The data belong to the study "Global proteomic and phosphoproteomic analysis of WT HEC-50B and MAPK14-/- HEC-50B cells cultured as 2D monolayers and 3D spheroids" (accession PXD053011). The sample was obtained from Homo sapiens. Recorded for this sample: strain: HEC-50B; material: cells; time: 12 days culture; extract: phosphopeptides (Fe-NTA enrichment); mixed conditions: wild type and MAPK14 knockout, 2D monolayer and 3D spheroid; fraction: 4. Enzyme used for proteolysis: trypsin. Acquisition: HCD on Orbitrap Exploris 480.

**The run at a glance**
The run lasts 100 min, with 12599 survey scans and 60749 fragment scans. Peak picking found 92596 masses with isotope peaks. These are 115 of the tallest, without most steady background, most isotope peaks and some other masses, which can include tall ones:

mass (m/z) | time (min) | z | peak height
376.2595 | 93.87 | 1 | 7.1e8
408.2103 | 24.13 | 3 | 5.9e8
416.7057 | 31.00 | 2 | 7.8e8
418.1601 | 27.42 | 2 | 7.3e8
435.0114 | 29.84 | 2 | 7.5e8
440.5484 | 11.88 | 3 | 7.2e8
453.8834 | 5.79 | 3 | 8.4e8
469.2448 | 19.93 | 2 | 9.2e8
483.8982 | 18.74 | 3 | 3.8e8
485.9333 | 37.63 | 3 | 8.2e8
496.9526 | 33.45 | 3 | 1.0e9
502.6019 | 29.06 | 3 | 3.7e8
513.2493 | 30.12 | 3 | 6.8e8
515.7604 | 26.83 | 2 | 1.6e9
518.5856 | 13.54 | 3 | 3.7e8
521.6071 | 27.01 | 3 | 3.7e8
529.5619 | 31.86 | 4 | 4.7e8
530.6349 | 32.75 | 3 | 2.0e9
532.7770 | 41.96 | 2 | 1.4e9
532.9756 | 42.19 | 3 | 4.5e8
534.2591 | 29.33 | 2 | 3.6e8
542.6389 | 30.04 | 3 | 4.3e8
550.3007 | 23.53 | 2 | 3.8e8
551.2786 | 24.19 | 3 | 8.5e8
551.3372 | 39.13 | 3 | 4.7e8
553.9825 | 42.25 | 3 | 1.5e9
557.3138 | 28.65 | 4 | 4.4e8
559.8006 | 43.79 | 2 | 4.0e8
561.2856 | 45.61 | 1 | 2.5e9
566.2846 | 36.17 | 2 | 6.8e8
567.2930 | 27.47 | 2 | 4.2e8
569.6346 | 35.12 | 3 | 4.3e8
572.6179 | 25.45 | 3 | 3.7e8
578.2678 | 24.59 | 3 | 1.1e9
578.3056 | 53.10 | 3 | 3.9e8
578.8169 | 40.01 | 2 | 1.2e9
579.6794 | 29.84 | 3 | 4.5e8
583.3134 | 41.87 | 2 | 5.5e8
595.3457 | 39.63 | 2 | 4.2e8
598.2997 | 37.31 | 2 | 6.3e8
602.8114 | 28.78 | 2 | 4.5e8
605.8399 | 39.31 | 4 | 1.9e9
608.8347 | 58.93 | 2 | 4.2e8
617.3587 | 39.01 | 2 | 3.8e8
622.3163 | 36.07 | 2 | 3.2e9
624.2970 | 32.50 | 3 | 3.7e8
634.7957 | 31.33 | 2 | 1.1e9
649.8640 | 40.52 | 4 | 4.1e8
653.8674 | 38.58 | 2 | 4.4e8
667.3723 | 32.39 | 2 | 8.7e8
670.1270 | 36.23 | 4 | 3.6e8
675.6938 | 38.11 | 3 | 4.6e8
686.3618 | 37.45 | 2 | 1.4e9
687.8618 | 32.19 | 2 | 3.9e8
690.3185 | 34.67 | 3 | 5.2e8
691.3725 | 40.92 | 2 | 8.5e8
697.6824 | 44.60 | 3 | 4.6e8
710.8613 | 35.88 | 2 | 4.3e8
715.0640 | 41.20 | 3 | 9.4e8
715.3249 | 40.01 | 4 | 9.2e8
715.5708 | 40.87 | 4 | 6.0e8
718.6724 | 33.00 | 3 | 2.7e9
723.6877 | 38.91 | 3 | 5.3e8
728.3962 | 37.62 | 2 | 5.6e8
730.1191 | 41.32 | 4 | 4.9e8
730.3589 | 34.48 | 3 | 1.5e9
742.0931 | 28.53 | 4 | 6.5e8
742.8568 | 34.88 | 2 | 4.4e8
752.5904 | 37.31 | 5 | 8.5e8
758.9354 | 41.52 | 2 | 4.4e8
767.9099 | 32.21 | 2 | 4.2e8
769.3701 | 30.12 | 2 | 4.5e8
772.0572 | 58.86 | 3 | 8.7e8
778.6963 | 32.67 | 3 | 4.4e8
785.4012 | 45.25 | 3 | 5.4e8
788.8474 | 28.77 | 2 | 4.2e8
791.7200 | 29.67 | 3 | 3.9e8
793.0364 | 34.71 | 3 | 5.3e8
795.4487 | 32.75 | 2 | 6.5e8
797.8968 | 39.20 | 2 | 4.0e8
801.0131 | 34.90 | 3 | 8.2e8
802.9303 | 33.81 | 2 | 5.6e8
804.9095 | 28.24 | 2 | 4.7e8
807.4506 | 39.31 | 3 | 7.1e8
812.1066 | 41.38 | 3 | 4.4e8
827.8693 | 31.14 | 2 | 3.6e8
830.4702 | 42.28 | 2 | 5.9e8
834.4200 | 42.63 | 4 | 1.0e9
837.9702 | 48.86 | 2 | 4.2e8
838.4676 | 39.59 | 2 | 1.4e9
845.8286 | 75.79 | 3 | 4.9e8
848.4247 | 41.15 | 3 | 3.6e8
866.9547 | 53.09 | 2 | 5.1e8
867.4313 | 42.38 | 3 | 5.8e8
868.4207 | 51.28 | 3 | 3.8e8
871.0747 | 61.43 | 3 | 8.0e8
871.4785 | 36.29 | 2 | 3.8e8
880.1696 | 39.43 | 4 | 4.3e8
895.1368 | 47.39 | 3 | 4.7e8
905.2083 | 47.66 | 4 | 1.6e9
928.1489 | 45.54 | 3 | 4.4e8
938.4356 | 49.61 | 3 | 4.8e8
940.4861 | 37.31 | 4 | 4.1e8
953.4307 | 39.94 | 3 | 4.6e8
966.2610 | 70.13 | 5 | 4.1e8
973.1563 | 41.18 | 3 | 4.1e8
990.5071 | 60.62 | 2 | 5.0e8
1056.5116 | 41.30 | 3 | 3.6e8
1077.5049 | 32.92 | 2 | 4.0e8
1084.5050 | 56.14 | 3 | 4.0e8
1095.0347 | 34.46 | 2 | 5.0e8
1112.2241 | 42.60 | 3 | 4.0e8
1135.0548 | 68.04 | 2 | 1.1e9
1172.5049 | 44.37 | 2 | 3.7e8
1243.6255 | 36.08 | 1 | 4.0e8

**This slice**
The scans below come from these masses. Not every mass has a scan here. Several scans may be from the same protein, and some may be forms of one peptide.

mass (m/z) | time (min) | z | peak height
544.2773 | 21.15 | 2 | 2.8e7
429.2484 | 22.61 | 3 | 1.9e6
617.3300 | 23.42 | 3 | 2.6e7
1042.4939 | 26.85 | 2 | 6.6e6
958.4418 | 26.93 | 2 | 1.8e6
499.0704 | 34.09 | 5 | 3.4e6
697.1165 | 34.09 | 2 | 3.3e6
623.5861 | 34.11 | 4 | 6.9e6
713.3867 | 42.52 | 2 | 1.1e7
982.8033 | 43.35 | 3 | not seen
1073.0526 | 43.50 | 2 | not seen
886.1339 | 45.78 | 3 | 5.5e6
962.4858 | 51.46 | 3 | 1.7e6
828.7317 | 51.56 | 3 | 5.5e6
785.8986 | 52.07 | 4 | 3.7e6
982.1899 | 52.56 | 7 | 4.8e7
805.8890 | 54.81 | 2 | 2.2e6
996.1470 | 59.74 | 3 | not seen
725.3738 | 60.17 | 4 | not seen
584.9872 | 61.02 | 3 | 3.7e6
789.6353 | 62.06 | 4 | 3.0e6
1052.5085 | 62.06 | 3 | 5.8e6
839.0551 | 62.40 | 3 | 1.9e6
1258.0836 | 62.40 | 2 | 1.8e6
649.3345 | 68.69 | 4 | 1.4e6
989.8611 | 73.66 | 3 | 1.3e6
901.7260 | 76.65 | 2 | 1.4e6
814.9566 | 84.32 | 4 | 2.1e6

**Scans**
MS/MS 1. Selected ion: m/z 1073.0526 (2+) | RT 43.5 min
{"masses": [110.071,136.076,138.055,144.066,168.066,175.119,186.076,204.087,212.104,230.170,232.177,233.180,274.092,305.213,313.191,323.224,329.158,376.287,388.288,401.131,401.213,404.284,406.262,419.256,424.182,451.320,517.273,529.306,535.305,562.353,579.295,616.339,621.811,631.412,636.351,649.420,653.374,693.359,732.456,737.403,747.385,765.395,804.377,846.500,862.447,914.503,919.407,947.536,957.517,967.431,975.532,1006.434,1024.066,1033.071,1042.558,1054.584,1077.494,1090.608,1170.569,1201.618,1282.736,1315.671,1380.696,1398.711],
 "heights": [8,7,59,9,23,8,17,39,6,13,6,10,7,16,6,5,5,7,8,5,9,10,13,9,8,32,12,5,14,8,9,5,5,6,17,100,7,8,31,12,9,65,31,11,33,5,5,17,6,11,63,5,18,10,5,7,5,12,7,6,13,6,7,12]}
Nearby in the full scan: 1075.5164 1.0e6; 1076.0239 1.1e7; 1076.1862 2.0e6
Ion assignments:
451.320	y1
649.420	y3
1170.569	y7
406.262	b1
535.305	b2
636.351	b3
765.395	b4
862.447	b5
975.532	b6
1201.618	b8
1315.671	b9
631.412	y3-H2O
732.456	y4-H3PO4
846.500	y5-H3PO4
1282.736	y9-H3PO4
747.385	b4-H2O
957.517	b6-H2O
1398.711	b10-H3PO4
737.403	a4
947.536	a6
1024.066	p-H3PO4²⁺
305.213	intact tag
Sequence: [TMTpro]-TETEPIPENT[Phospho]PTK[TMTpro] [firm, 99%]

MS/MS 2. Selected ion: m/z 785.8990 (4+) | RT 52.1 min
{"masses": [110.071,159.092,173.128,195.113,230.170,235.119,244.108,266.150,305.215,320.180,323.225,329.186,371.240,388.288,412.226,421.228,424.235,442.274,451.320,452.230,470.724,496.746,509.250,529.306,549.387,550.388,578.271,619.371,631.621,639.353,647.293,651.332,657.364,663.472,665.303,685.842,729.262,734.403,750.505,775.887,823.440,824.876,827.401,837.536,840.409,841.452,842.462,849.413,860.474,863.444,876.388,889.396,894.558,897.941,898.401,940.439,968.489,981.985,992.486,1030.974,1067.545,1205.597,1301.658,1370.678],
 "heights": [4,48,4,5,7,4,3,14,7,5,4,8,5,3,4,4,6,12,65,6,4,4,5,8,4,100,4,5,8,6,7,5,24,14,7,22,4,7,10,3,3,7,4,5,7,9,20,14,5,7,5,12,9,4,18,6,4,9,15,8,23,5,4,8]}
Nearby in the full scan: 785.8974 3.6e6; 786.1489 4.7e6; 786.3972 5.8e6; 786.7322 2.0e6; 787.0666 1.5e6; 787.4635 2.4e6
Ion assignments:
451.320	y1
550.388	y2
663.472	y3
750.505	y4
837.536	y5
894.558	y6
442.274	b1
529.306	b2
657.364	b3
329.186	b3²⁺
841.452	b5
421.228	b5²⁺
1067.545	b7
1301.658	b9
651.332	b9²⁺
898.401	b13²⁺
631.621	b14³⁺
1030.974	b16²⁺
639.353	b3-H2O
320.180	b3-H2O²⁺
823.440	b5-H2O
412.226	b5-H2O²⁺
1370.678	b10-H3PO4
685.842	b10-H3PO4²⁺
824.876	b12-H2O²⁺
849.413	b13-H3PO4²⁺
889.396	b13-H2O²⁺
897.941	b14-H3PO4²⁺
981.985	b16-H3PO4²⁺
195.113	internal PP
235.119	internal PH
244.108	internal WG
266.150	internal PPA
452.230	internal PPAW
509.250	internal PPAWG
729.262	internal PHS[Phospho]PTE
110.071	immonium H
159.092	immonium W
305.215	intact tag
Sequence: [TMTpro]-HSQPSPEPHS[Phospho]PTEPPAWGSSIVK[TMTpro] [firm, 99%]

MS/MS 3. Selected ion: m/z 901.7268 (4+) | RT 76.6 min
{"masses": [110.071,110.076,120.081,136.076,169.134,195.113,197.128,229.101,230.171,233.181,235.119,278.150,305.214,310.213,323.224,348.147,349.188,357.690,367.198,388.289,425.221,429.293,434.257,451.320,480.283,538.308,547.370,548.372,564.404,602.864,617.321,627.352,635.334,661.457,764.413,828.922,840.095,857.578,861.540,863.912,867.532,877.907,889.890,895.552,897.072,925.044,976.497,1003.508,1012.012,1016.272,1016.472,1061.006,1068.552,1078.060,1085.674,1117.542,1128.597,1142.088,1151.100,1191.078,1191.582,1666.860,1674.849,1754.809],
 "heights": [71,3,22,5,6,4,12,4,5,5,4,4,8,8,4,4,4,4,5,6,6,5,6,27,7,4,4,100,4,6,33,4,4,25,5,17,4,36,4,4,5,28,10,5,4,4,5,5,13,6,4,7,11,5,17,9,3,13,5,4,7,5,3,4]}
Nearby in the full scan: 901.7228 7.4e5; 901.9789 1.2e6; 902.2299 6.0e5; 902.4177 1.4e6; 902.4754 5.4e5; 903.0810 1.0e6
Ion assignments:
451.320	y1
548.372	y2
661.457	y3
857.578	y5
429.293	y5²⁺
1085.674	y7
925.044	y14²⁺
434.257	b1
1754.809	b13
877.907	b13²⁺
1061.006	b17²⁺
1117.542	b18²⁺
1191.078	b19²⁺
617.321	b3-H3PO4
1003.508	b7-H3PO4
828.922	b13-H3PO4²⁺
976.497	b16-H3PO4²⁺
1016.472	b16-H2O²⁺
1012.012	b17-H3PO4²⁺
1068.552	b18-H3PO4²⁺
1142.088	b19-H3PO4²⁺
169.134	internal VP-CO
195.113	internal PP
197.128	internal VP
229.101	internal PM
235.119	internal HP
310.213	internal PVL
367.198	internal PPTA
425.221	internal PMPV
480.283	internal PPTAL
538.308	internal PMPVL
627.352	internal PPTALF
110.071	immonium H
120.081	immonium F
305.214	intact tag
1191.582	b19²⁺ M+1
Sequence: [TMTpro]-ENS[Phospho]PAAFPDREGVPPTALFHPMPVLPK[TMTpro] at M+1 [firm, 99%]

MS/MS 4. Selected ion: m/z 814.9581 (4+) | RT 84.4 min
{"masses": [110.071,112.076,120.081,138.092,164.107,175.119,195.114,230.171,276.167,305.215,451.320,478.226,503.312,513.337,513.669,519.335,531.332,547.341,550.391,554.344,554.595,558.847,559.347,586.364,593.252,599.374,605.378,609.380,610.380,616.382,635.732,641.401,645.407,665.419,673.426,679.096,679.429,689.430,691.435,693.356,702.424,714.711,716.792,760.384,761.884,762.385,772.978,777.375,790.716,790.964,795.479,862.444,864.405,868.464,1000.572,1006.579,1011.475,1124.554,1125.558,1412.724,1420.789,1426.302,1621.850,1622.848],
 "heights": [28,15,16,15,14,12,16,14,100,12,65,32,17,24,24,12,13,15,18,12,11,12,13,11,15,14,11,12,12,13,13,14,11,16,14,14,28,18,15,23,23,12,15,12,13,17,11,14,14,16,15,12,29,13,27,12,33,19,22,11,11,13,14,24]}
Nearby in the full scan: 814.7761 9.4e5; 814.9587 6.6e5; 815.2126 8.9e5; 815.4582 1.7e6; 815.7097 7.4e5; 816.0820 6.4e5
Ion assignments:
175.119	y1
276.167	y2
478.226	y4
593.252	y5
777.375	y7
864.405	y8
1011.475	y9
1124.554	y10
1621.850	y15
547.341	b2
120.081	immonium F
305.215	intact tag
1125.558	y10 M+1
1622.848	y15 M+1
Sequence: [TMTpro]-LEGK[TMTpro]K[TMTpro]S[Phospho]PLSSILFSALDSDTR [good, 90%]

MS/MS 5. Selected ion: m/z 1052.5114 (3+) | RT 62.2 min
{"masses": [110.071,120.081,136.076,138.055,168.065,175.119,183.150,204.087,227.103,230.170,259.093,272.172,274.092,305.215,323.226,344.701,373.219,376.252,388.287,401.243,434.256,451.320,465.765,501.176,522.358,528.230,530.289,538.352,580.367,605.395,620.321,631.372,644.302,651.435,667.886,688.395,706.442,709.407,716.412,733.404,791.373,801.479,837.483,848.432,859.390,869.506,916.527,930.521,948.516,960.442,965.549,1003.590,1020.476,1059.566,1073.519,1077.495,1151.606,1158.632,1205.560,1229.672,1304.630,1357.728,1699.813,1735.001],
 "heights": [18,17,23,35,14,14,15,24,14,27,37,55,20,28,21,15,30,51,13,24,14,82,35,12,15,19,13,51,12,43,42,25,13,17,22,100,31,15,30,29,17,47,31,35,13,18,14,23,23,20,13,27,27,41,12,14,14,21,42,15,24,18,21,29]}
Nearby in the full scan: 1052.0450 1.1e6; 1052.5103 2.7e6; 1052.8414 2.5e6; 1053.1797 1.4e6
Ion assignments:
175.119	y1
373.219	y3
376.252	b1
631.372	b4
688.395	b5
801.479	b6
930.521	b7
1059.566	b8
1158.632	b9
1229.672	b10
1357.728	b11
644.302	y6-H3PO4
859.390	y8-H3PO4
960.442	y9-H3PO4
1073.519	y10-H3PO4
1699.813	y16-H3PO4
401.243	internal VITS
528.230	internal PESVD
305.215	intact tag
Sequence: [TMTpro]-APSAGLEEVAQPESVDVITSQSDS[Phospho]PTR at M+1 [good, 85%] or [TMTpro]-APSAGLEEVAQPESVDVITSQS[Phospho]DSPTR at M+1 [speculative, 15%]

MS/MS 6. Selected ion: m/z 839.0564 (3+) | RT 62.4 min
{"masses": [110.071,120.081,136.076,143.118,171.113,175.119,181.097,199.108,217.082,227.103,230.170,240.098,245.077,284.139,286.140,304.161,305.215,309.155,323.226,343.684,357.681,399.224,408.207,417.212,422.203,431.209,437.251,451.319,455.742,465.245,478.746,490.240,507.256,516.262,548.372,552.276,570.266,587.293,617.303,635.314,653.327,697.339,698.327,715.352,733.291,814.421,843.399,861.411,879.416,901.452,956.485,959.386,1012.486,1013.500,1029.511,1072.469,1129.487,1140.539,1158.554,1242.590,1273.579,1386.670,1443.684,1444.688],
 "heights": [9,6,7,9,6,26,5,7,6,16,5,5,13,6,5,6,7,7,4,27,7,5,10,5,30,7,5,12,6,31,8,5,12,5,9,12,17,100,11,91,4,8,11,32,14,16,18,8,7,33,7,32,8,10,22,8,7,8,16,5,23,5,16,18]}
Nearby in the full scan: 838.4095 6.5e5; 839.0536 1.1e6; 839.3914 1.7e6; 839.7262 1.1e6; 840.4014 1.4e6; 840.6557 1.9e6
Ion assignments:
175.119	y1
304.161	y2
490.240	y3
587.293	y4
715.352	y5
814.421	y6
901.452	y7
1029.511	y8
1158.554	y9
1273.579	y10
1386.670	y11
1443.684	y12
465.245	b1
552.276	b2
733.291	b3
959.386	b5
1072.469	b6
1129.487	b7
570.266	y4-NH3
697.339	y5-H2O
698.327	y5-NH3
1012.486	y8-NH3
1140.539	y9-H2O
635.314	b3-H3PO4
861.411	b5-H3PO4
437.251	a1
143.118	internal LG-CO
171.113	internal LG
199.108	internal PE-CO
217.082	internal DE-CO
227.103	internal PE
245.077	internal DE
284.139	internal PW
286.140	internal GLD
399.224	internal LGLD
305.215	intact tag
1444.688	y12 M+1
Sequence: [TMTpro]-C[Carbamidomethyl]ST[Phospho]PELGLDEQSVQPWER [firm, 98%]

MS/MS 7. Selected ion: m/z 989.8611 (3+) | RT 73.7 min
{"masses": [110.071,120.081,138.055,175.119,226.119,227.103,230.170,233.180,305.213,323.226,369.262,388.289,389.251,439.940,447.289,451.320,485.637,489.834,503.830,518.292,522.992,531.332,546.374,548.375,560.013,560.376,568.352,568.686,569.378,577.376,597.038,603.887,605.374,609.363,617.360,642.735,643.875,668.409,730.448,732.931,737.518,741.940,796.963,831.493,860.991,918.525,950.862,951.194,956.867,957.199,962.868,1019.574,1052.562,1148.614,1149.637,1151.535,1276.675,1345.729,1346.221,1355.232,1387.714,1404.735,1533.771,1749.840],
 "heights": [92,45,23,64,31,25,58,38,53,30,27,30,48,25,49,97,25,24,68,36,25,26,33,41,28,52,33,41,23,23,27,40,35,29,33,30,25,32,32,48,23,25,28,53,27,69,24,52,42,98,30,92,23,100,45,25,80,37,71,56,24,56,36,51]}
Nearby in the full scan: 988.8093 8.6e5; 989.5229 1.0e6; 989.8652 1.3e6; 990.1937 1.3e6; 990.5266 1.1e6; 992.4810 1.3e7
Ion assignments:
175.119	y1
389.251	y3
518.292	y4
617.360	y5
730.448	y6
831.493	y7
918.525	y8
1019.574	y9
1148.614	y10
1276.675	y11
1404.735	y12
1533.771	y13
1749.840	y15
737.518	b1
369.262	b1²⁺
609.363	b5²⁺
1387.714	y12-NH3
447.289	b3-H3PO4²⁺
503.830	b4-H3PO4²⁺
560.376	b5-H3PO4²⁺
603.887	b6-H3PO4²⁺
643.875	b6-H2O²⁺
668.409	b7-H3PO4²⁺
732.931	b8-H3PO4²⁺
796.963	b9-H3PO4²⁺
860.991	b10-H3PO4²⁺
956.867	p-H3PO4³⁺
305.213	intact tag
957.199	p-H3PO4³⁺ M+1
Sequence: [TMTpro]-K[TMTpro]SS[Phospho]LLSEEQQETSTLVETIR at M+1 [good, 85%] or [TMTpro]-K[TMTpro]S[Phospho]SLLSEEQQETSTLVETIR at M+1 [speculative, 15%]

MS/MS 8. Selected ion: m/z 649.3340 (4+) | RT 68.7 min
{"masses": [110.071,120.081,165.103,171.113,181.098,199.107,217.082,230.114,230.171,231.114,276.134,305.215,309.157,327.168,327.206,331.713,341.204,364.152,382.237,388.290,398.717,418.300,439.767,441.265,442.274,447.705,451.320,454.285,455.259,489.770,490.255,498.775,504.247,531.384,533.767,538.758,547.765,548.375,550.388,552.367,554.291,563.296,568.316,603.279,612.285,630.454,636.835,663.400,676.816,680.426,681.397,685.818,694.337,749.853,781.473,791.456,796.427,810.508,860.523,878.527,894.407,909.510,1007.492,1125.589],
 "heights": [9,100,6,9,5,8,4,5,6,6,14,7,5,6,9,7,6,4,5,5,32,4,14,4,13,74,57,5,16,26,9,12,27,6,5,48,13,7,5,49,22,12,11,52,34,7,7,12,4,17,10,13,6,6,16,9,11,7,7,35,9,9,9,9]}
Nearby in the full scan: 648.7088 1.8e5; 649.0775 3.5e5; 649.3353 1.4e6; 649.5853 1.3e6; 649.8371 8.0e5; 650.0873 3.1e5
Ion assignments: -
Sequence: unknown

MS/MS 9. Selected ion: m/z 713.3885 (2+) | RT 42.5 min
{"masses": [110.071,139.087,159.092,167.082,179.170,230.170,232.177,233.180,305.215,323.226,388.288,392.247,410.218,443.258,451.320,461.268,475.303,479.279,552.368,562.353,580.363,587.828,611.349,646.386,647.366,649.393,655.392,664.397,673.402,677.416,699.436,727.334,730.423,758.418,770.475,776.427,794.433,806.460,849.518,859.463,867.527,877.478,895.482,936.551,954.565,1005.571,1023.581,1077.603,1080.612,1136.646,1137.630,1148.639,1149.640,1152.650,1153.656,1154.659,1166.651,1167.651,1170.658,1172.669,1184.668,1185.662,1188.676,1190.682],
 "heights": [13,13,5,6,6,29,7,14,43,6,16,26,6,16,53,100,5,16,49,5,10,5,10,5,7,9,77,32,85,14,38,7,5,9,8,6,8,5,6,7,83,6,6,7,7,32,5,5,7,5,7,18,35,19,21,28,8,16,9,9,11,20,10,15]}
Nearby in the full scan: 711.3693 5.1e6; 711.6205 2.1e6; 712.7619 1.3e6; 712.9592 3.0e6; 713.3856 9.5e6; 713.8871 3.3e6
Ion assignments:
451.320	y1
552.368	y2
699.436	y3
770.475	y4
867.527	y5
392.247	b1
727.334	b4
849.518	y5-H2O
936.551	y6-H3PO4
461.268	b2-H3PO4
776.427	b5-H3PO4
877.478	b6-H3PO4
664.397	p-H3PO4²⁺
305.215	intact tag
Sequence: [TMTpro]-SS[Phospho]PAFTK[TMTpro] [firm, 99%]

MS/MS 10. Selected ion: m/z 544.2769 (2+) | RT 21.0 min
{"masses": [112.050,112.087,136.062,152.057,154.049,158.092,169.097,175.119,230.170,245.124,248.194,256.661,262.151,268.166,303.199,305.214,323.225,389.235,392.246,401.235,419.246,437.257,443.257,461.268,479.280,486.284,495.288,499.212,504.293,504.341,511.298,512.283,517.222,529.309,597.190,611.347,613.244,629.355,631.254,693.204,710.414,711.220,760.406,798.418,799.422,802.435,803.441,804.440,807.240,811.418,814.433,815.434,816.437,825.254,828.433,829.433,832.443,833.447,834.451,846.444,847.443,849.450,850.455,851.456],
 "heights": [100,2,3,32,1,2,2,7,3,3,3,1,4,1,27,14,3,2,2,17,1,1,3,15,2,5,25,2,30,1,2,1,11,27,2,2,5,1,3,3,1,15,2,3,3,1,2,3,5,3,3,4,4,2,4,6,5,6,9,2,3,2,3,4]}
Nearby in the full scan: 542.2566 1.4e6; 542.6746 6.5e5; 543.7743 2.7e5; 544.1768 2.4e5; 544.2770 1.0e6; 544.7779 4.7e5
Ion assignments:
175.119	y1
262.151	y2
529.309	y5
392.246	b1
158.092	y1-NH3
245.124	y2-NH3
511.298	y5-H2O
512.283	y5-NH3
461.268	b2-H3PO4
629.355	b4-H3PO4
495.288	p-H3PO4²⁺
112.087	immonium R-NH3
305.214	intact tag
Sequence: [TMTpro]-SS[Phospho]PAVSR [firm, 98%]

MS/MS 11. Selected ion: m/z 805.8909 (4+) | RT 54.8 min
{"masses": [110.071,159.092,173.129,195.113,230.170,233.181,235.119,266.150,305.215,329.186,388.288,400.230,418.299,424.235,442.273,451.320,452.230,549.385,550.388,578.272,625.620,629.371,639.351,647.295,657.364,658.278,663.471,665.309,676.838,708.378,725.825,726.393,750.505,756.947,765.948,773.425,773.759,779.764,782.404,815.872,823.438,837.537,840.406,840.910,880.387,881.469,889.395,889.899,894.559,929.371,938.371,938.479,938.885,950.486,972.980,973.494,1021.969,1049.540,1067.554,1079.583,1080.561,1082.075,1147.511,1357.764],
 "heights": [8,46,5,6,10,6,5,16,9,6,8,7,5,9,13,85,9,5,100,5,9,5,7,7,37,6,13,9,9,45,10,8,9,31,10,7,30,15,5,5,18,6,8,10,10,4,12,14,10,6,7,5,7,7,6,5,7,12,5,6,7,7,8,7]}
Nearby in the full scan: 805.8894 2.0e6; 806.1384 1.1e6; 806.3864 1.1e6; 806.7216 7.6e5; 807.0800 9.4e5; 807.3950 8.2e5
Compared with scan 2, the neutral mass is about 79.97 Da heavier. Shared peaks include scan 2's b3, b3²⁺, y1, y2, y3, y4, y5 and y6. Moved by the same mass, divided by the ion's charge: scan 2's b7 to 1147.511, b14³⁺ to 658.278.
Ion assignments:
451.320	y1
550.388	y2
663.471	y3
750.505	y4
837.537	y5
894.559	y6
442.273	b1
657.364	b3
329.186	b3²⁺
1147.511	b7
658.278	b14³⁺
639.351	b3-H2O
823.438	b5-H3PO4
1049.540	b7-H3PO4
725.825	b10-H3PO4²⁺
889.395	b13-H3PO4²⁺
1021.969	b16-H3PO4²⁺
629.371	a3
195.113	internal PP
235.119	internal PH
266.150	internal PPA
452.230	internal PPAW
110.071	immonium H
159.092	immonium W
305.215	intact tag
889.899	b13-H3PO4²⁺ M+1
Sequence: [TMTpro]-HSQPS[Phospho]PEPHS[Phospho]PTEPPAWGSSIVK[TMTpro] [firm, 98%]

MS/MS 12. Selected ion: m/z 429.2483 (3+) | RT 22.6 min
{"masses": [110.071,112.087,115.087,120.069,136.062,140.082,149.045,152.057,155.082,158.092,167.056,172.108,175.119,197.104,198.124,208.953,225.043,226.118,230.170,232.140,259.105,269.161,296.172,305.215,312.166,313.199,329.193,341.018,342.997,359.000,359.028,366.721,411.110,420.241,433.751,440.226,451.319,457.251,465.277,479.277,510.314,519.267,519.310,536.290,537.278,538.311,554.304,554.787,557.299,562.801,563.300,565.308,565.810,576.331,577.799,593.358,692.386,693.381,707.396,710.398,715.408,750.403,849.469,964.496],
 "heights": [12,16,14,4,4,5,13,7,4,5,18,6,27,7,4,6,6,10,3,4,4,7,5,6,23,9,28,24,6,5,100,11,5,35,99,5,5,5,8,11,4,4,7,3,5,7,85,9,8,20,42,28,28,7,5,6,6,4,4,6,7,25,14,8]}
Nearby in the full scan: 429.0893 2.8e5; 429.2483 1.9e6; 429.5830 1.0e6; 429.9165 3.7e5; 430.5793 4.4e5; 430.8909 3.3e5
Ion assignments:
175.119	y1
232.140	y2
329.193	y3
457.251	y4
554.304	y5
433.751	y8²⁺
420.241	b1
519.310	b2
576.331	b3
366.721	b4²⁺
479.277	b6²⁺
158.092	y1-NH3
312.166	y3-NH3
440.226	y4-NH3
537.278	y5-NH3
693.381	y6-NH3
750.403	y7-NH3
849.469	y8-NH3
715.408	b4-NH3
155.082	internal PG
198.124	internal PQ-CO
226.118	internal PQ
313.199	internal VGR
112.087	immonium R-NH3
305.215	intact tag
Sequence: [TMTpro]-DVGRPQPGR [firm, 99%]

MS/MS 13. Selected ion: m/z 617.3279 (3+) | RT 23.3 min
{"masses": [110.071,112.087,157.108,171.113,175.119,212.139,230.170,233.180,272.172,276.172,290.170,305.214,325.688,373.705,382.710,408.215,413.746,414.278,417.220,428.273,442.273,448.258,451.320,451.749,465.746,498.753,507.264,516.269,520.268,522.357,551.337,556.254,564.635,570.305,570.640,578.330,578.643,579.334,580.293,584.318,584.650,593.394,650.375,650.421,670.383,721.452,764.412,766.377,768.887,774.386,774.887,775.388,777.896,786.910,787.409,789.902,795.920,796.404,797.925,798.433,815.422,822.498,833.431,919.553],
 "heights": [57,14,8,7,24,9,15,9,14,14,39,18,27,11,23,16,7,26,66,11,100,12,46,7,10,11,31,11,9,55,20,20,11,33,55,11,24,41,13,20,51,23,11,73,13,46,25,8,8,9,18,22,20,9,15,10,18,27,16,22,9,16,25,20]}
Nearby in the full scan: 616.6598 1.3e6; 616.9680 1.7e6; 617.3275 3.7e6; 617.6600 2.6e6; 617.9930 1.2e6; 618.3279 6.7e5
Ion assignments:
451.320	y1
522.357	y2
593.394	y3
650.421	y4
721.452	y5
822.498	y6
919.553	y7
442.273	b1
579.334	b2
290.170	b2²⁺
650.375	b3
325.688	b3²⁺
764.412	b4
382.710	b4²⁺
373.705	b4-H2O²⁺
833.431	b5-H3PO4
417.220	b5-H3PO4²⁺
465.746	b6-H3PO4²⁺
516.269	b7-H3PO4²⁺
556.254	b7-H2O²⁺
414.278	a1
551.337	a2
110.071	immonium H
305.214	intact tag
Sequence: [TMTpro]-HHANS[Phospho]PTAGAAK[TMTpro] [good, 90%]

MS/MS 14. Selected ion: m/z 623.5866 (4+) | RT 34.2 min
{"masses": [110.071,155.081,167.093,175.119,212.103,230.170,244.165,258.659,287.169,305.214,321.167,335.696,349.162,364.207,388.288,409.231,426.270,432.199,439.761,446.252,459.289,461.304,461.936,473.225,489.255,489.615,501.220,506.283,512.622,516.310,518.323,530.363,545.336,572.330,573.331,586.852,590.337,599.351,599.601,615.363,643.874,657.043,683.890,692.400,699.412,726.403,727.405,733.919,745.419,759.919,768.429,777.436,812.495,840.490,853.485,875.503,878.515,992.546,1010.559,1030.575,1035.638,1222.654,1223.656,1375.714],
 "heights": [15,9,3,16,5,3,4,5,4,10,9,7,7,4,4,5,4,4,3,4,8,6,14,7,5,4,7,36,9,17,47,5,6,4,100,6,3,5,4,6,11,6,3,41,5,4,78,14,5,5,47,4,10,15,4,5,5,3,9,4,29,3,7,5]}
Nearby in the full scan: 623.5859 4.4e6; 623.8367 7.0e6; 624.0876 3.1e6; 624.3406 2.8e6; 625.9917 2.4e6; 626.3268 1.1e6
Ion assignments:
175.119	y1
409.231	y3
506.283	y4
1035.638	y6
518.323	y6²⁺
586.852	y7²⁺
615.363	y8²⁺
643.874	y9²⁺
692.400	y10²⁺
461.936	y10³⁺
459.289	b2
516.310	b3
573.331	b4
727.405	b6
840.490	b7
489.255	y4-NH3
683.890	y10-NH3²⁺
733.919	y11-H3PO4²⁺
777.436	y12-H3PO4²⁺
1010.559	b9-H3PO4
545.336	a4
699.412	a6
812.495	a7
155.081	internal GP
212.103	internal GGP
349.162	internal PGGH
530.363	internal PK[TMTpro]
878.515	internal PGGHPK[TMTpro]
110.071	immonium H
305.214	intact tag
Sequence: [TMTpro]-PGGGPGLST[Phospho]PGGHPK[TMTpro]PPHR [firm, 98%]

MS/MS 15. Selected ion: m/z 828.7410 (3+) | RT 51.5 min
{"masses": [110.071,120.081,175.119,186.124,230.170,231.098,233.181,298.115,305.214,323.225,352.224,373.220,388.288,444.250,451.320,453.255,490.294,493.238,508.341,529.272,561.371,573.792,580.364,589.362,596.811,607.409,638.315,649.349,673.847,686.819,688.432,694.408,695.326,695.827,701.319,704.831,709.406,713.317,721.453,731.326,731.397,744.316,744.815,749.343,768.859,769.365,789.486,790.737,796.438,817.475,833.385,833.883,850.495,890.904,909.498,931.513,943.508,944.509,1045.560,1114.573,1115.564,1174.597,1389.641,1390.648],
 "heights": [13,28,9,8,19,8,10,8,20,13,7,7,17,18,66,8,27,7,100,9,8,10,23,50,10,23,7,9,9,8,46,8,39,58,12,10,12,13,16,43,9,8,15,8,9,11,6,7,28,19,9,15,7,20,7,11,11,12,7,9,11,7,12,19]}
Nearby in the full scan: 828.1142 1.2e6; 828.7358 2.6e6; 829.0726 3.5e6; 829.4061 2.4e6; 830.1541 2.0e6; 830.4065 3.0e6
Ion assignments:
451.320	y1
580.364	y2
709.406	y3
796.438	y4
943.508	y5
490.294	b2
589.362	b3
688.432	b4
817.475	b5
931.513	b6
1045.560	b7
1114.573	b8-H2O
1115.564	b8-NH3
561.371	a3
120.081	immonium F
305.214	intact tag
944.509	y5 M+1
Sequence: [TMTpro]-GQVVENNSVT[Phospho]EFSEEK[TMTpro] [fair, 65%] or [TMTpro]-GQVVENNS[Phospho]VTEFSEEK[TMTpro] [speculative, 30%]

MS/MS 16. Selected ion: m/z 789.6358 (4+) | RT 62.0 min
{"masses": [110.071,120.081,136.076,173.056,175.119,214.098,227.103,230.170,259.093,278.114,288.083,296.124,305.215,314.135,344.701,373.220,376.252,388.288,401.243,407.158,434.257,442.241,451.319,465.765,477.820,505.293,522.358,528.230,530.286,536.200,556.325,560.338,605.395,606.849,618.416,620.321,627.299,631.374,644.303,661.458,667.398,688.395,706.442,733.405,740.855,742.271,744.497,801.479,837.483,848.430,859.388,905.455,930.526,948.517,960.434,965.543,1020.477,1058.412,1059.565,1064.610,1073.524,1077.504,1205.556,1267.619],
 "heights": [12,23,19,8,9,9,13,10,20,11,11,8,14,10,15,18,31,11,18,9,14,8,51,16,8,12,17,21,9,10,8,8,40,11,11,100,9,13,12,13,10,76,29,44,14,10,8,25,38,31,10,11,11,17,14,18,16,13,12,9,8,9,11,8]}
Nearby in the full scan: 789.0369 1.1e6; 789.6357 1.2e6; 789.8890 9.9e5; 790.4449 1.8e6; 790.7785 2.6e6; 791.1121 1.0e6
Ion assignments:
175.119	y1
373.220	y3
742.271	y6
1058.412	y9
376.252	b1
560.338	b3
631.374	b4
688.395	b5
801.479	b6
930.526	b7
1059.565	b8
442.241	y4-H3PO4
644.303	y6-H3PO4
859.388	y8-H3PO4
960.434	y9-H3PO4
1073.524	y10-H3PO4
296.124	internal PES-H2O
314.135	internal PES
401.243	internal VITS
528.230	internal PESVD
627.299	internal PESVDV
305.215	intact tag
Sequence: [TMTpro]-APSAGLEEVAQPESVDVITSQSDS[Phospho]PTR at M+1 [good, 95%]

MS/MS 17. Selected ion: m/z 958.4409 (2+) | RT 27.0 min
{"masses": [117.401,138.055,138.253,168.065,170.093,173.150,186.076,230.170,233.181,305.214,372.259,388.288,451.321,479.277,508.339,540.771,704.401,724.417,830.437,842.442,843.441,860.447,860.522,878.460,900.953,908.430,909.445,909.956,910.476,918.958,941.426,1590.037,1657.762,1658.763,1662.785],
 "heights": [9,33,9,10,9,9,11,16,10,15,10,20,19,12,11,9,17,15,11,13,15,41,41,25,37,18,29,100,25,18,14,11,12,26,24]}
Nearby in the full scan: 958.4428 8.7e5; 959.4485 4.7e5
Ion assignments:
451.321	y1
508.339	y2
724.417	y4
910.476	y6
479.277	b2
908.430	b7-H3PO4
909.445	p-H3PO4²⁺
305.214	intact tag
Sequence: [TMTpro]-SSS[Phospho]SASDGESEGK[TMTpro] [tentative, 45%] or [TMTpro]-SSSS[Phospho]ASDGESEGK[TMTpro] [speculative, 30%] or [TMTpro]-SSSSAS[Phospho]DGESEGK[TMTpro] [speculative, 10%]

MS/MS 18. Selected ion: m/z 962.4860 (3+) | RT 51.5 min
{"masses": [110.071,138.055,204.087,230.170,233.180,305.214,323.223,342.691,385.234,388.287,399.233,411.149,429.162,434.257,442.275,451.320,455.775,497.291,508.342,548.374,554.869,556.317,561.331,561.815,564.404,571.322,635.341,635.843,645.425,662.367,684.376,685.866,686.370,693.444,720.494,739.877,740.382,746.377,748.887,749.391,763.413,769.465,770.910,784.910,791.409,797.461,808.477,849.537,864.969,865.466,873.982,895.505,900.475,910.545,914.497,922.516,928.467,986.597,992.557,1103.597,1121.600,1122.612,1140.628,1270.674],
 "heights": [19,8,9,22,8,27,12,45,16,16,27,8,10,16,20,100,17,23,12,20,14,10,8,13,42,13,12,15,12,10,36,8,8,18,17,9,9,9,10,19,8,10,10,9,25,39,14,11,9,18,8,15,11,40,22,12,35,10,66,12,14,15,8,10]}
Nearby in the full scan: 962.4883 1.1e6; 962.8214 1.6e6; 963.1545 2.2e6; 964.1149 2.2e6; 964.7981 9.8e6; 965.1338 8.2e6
Ion assignments:
451.320	y1
564.404	y2
693.444	y3
808.477	y4
895.505	y5
992.557	y6
1121.600	y7
442.275	b1
556.317	b2
684.376	b3
342.691	b3²⁺
797.461	b4
399.233	b4²⁺
910.545	b5
455.775	b5²⁺
1140.628	b7
635.341	b8²⁺
685.866	b9²⁺
1103.597	y7-H2O
497.291	b6-H2O²⁺
1122.612	b7-H2O
561.815	b7-H2O²⁺
748.887	b11-H3PO4²⁺
769.465	a4
429.162	internal EPSD
110.071	immonium H
305.214	intact tag
635.843	b8²⁺ M+1
686.370	b9²⁺ M+1
Sequence: [TMTpro]-HNQIITEETGS[Phospho]AVEPSDEIK[TMTpro] [good, 90%]

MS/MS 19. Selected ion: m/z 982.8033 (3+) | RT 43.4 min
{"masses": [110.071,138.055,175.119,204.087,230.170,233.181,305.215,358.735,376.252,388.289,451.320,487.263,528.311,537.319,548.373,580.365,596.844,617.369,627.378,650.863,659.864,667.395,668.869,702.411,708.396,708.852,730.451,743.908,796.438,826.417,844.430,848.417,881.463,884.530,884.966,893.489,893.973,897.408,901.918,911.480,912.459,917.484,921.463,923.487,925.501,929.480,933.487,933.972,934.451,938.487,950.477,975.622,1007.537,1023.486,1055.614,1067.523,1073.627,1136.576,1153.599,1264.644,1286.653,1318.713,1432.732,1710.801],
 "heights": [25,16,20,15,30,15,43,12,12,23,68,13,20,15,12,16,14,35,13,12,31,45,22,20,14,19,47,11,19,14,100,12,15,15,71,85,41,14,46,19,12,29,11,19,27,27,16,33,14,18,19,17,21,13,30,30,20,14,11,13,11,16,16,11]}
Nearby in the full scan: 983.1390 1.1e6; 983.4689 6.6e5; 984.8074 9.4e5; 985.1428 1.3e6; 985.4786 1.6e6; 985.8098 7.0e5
Ion assignments:
451.320	y1
580.365	y2
667.395	y3
796.438	y4
893.489	y5
1007.537	y6
1136.576	y7
1264.644	y8
1432.732	y10
897.408	y13²⁺
1153.599	b7
848.417	y13-H3PO4²⁺
617.369	b3-H3PO4
730.451	b4-H3PO4
1055.614	b7-H3PO4
528.311	b7-H3PO4²⁺
596.844	b8-H3PO4²⁺
708.852	b10-H3PO4²⁺
110.071	immonium H
305.215	intact tag
Sequence: [TMTpro]-RSS[Phospho]LPLDHGS[Phospho]PAQENPESEK[TMTpro] [tentative, 60%] or [TMTpro]-RS[Phospho]SLPLDHGS[Phospho]PAQENPESEK[TMTpro] [tentative, 40%]

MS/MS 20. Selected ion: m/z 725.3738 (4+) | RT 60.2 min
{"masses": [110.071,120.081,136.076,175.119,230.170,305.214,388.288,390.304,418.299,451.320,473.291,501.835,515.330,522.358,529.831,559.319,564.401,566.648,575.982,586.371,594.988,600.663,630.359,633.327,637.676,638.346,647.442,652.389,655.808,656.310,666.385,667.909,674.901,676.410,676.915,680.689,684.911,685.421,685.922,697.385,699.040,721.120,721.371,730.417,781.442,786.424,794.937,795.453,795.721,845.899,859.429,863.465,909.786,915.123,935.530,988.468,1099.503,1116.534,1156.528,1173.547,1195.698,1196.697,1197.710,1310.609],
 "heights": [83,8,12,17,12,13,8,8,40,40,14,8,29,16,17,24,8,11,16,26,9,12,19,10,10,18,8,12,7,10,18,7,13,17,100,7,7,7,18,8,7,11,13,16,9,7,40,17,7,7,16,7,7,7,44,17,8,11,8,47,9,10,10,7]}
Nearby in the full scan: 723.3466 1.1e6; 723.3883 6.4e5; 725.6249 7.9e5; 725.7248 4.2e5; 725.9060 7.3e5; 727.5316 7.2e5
Ion assignments:
175.119	y1
515.330	y4
630.359	y5
859.429	y7
988.468	y8
1116.534	y9
1173.547	y10
1310.609	y11
655.808	y11²⁺
418.299	b1
473.291	b5²⁺
529.831	b6²⁺
586.371	b7²⁺
666.385	b8²⁺
730.417	b9²⁺
794.937	b10²⁺
863.465	b11²⁺
575.982	b11³⁺
594.988	b12³⁺
637.676	b13³⁺
680.689	b14³⁺
1099.503	y9-NH3
1156.528	y10-NH3
786.424	b10-NH3²⁺
390.304	a1
721.120	p-NH3⁴⁺
110.071	immonium H
305.214	intact tag
656.310	y11²⁺ M+1
721.371	p-NH3⁴⁺ M+1
Sequence: [TMTpro]-LREIELLC[Carbamidomethyl]QEHGQENDDLVQR [firm, 99%]

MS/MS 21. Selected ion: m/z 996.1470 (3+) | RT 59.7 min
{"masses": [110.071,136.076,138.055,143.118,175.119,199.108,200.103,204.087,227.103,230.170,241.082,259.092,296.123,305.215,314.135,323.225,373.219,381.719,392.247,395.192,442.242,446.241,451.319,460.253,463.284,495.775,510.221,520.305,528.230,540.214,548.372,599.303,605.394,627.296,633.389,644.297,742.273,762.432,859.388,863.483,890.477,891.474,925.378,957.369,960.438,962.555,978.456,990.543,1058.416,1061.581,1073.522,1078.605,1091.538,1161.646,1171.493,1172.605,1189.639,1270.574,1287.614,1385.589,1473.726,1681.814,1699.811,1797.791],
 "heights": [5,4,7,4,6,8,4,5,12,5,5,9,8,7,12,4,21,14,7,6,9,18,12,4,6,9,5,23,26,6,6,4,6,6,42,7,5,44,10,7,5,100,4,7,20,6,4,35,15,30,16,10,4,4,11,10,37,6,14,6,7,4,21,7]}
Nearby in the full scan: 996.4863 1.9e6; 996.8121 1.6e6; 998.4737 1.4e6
Ion assignments:
175.119	y1
373.219	y3
540.214	y4
742.273	y6
957.369	y8
1058.416	y9
1171.493	y10
1270.574	y11
1385.589	y12
1797.791	y16
392.247	b1
463.284	b2
520.305	b3
633.389	b4
762.432	b5
891.474	b6
990.543	b7
1061.581	b8
1189.639	b9
442.242	y4-H3PO4
644.297	y6-H3PO4
859.388	y8-H3PO4
960.438	y9-H3PO4
1073.522	y10-H3PO4
1287.614	y12-H3PO4
1473.726	y14-H3PO4
1172.605	b9-NH3
605.394	a4
863.483	a6
962.555	a7
1161.646	a9
199.108	internal PT
200.103	internal AQ
227.103	internal PE
241.082	internal EE-H2O
259.092	internal EE
296.123	internal PES-H2O
314.135	internal PES
528.230	internal PESVD
627.296	internal PESVDV
305.215	intact tag
Sequence: [TMTpro]-SAGLEEVAQPESVDVITSQSDS[Phospho]PTR [good, 95%]

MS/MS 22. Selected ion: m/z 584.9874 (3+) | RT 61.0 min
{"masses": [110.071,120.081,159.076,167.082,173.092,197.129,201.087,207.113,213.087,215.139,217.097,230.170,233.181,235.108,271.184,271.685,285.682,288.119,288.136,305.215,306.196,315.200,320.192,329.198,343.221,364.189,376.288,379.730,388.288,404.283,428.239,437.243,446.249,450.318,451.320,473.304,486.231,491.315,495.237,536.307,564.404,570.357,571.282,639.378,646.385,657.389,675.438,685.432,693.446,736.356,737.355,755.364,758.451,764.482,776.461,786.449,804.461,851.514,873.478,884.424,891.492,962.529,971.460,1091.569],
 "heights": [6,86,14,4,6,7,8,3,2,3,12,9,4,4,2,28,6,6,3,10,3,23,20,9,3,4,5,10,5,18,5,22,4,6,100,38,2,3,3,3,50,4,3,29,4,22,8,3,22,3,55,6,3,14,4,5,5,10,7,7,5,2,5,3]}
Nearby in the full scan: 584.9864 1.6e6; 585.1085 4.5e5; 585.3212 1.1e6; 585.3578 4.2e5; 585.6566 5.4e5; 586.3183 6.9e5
Ion assignments:
451.320	y1
564.404	y2
693.446	y3
764.482	y4
851.514	y5
404.283	b1
571.282	b2
755.364	b4
675.438	y3-H2O
473.304	b2-H3PO4
570.357	b3-H3PO4
657.389	b4-H3PO4
737.355	b4-H2O
804.461	b5-H3PO4
884.424	b5-H2O
891.492	b6-H3PO4
971.460	b6-H2O
962.529	b7-H3PO4
1091.569	b8-H3PO4
376.288	a1
159.076	internal SA
173.092	internal AE-CO
201.087	internal AE
207.113	internal SF-CO
217.097	internal SF-H2O
235.108	internal SF
288.119	internal SAE
120.081	immonium F
305.215	intact tag
Sequence: [TMTpro]-VS[Phospho]PSFSAELK[TMTpro] [firm, 99%]

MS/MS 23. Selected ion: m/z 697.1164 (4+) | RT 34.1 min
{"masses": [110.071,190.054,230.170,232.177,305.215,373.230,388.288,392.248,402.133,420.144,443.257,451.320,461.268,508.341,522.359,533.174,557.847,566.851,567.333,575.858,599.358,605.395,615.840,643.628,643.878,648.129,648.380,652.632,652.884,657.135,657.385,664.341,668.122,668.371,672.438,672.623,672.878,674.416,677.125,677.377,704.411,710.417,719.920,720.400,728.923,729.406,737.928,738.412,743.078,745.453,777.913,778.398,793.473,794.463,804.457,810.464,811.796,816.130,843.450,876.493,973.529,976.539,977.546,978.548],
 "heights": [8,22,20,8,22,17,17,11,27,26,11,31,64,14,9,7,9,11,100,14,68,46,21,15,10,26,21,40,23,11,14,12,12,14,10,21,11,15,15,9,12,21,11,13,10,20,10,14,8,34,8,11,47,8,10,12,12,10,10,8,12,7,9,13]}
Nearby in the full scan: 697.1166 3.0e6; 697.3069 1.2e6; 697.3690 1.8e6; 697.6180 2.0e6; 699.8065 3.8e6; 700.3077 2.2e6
Ion assignments:
451.320	y1
522.359	y2
793.473	y5
567.333	y8²⁺
778.398	y12²⁺
743.078	y16³⁺
392.248	b1
615.840	b6²⁺
729.406	y12-H3PO4²⁺
461.268	b2-H3PO4
566.851	b6-H3PO4²⁺
777.913	b10-H3PO4²⁺
672.623	p-H3PO4⁴⁺
672.438	internal PAAK[TMTpro]
674.416	internal K[TMTpro]PGS
305.215	intact tag
672.878	p-H3PO4⁴⁺ M+1
Sequence: [TMTpro]-SS[Phospho]PAAK[TMTpro]PGST[Phospho]PSRPSSAK[TMTpro] [tentative, 60%] or [TMTpro]-SS[Phospho]PAAK[TMTpro]PGS[Phospho]TPSRPSSAK[TMTpro] [speculative, 30%]

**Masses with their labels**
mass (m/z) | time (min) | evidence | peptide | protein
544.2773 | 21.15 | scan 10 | [TMTpro]-SS[Phospho]PAVSR | DENND4C
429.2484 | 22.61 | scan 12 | [TMTpro]-DVGRPQPGR | TAGLN2
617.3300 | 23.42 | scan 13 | [TMTpro]-HHANS[Phospho]PTAGAAK[TMTpro] | MAPRE2
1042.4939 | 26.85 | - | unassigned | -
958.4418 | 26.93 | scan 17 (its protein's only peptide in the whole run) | [TMTpro]-SSS[Phospho]SASDGESEGK[TMTpro] (site uncertain) | CTDP1 (rests on one peptide)
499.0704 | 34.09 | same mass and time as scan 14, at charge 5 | [TMTpro]-PGGGPGLST[Phospho]PGGHPK[TMTpro]PPHR | SFPQ
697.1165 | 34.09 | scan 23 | [TMTpro]-SS[Phospho]PAAK[TMTpro]PGST[Phospho]PSRPSSAK[TMTpro] (site uncertain) | MAPRE2
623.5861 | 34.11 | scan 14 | [TMTpro]-PGGGPGLST[Phospho]PGGHPK[TMTpro]PPHR | SFPQ
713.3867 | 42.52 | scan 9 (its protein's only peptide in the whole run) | [TMTpro]-SS[Phospho]PAFTK[TMTpro] | YOD1 (rests on one peptide)
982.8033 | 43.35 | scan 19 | [TMTpro]-RSS[Phospho]LPLDHGS[Phospho]PAQENPESEK[TMTpro] (site uncertain) | DENND4C
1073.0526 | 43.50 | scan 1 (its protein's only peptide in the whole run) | [TMTpro]-TETEPIPENT[Phospho]PTK[TMTpro] | NHS (rests on one peptide)
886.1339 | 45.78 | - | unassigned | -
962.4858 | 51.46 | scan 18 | [TMTpro]-HNQIITEETGS[Phospho]AVEPSDEIK[TMTpro] | DENND4C
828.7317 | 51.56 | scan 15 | [TMTpro]-GQVVENNSVT[Phospho]EFSEEK[TMTpro] (site uncertain) | RIOK2
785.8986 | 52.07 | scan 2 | [TMTpro]-HSQPSPEPHS[Phospho]PTEPPAWGSSIVK[TMTpro] | DENND4C
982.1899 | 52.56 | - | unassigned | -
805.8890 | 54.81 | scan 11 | [TMTpro]-HSQPS[Phospho]PEPHS[Phospho]PTEPPAWGSSIVK[TMTpro] | DENND4C
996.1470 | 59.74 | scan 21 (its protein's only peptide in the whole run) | [TMTpro]-SAGLEEVAQPESVDVITSQSDS[Phospho]PTR | NHS (rests on one peptide)
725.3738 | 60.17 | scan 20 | [TMTpro]-LREIELLC[Carbamidomethyl]QEHGQENDDLVQR | MAPRE2
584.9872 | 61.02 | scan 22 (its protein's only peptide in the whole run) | [TMTpro]-VS[Phospho]PSFSAELK[TMTpro] | ORC2 (rests on one peptide)
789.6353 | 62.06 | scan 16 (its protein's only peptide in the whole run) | [TMTpro]-APSAGLEEVAQPESVDVITSQSDS[Phospho]PTR at M+1 | NHS (rests on one peptide)
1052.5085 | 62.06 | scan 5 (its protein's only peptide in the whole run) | [TMTpro]-APSAGLEEVAQPESVDVITSQSDS[Phospho]PTR at M+1 (site uncertain) | NHS (rests on one peptide)
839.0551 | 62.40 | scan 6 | [TMTpro]-C[Carbamidomethyl]ST[Phospho]PELGLDEQSVQPWER | KANSL1
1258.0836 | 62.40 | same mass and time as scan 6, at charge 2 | [TMTpro]-C[Carbamidomethyl]ST[Phospho]PELGLDEQSVQPWER | KANSL1
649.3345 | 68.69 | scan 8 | unassigned | -
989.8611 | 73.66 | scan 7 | [TMTpro]-K[TMTpro]SS[Phospho]LLSEEQQETSTLVETIR at M+1 (site uncertain) | DENND4C
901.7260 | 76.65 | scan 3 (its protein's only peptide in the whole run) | [TMTpro]-ENS[Phospho]PAAFPDREGVPPTALFHPMPVLPK[TMTpro] at M+1 | CTDP1 (rests on one peptide)
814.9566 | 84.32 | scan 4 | [TMTpro]-LEGK[TMTpro]K[TMTpro]S[Phospho]PLSSILFSALDSDTR | KANSL1

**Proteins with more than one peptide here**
- Scans 1, 5, 16 and 21: 3 peptides of Actin remodeling regulator NHS (NHS, Q6T4R5). These scans cover residues 1253-1265 and 1306-1332 of its 1651 residues.
- Scans 2, 7, 10, 11, 18 and 19: 5 peptides of DENN domain-containing protein 4C (DENND4C, Q5VZ89). These scans cover residues 964-986, 1276-1302, 1591-1610 and 1797-1816 of its 1909 residues.
- Scans 3 and 17: 2 peptides of RNA polymerase II subunit A C-terminal domain phosphatase (CTDP1, Q9Y5B0). These scans cover residues 469-481 and 738-764 of its 961 residues.
- Scans 4 and 6: 2 peptides of KAT8 regulatory NSL complex subunit 1 (KANSL1, Q7Z3B3). These scans cover residues 263-283 and 1020-1037 of its 1105 residues.
- Scans 13, 20 and 23: 3 peptides of Microtubule-associated protein RP/EB family member 2 (MAPRE2, Q15555). These scans cover residues 196-225 and 272-292 of its 327 residues.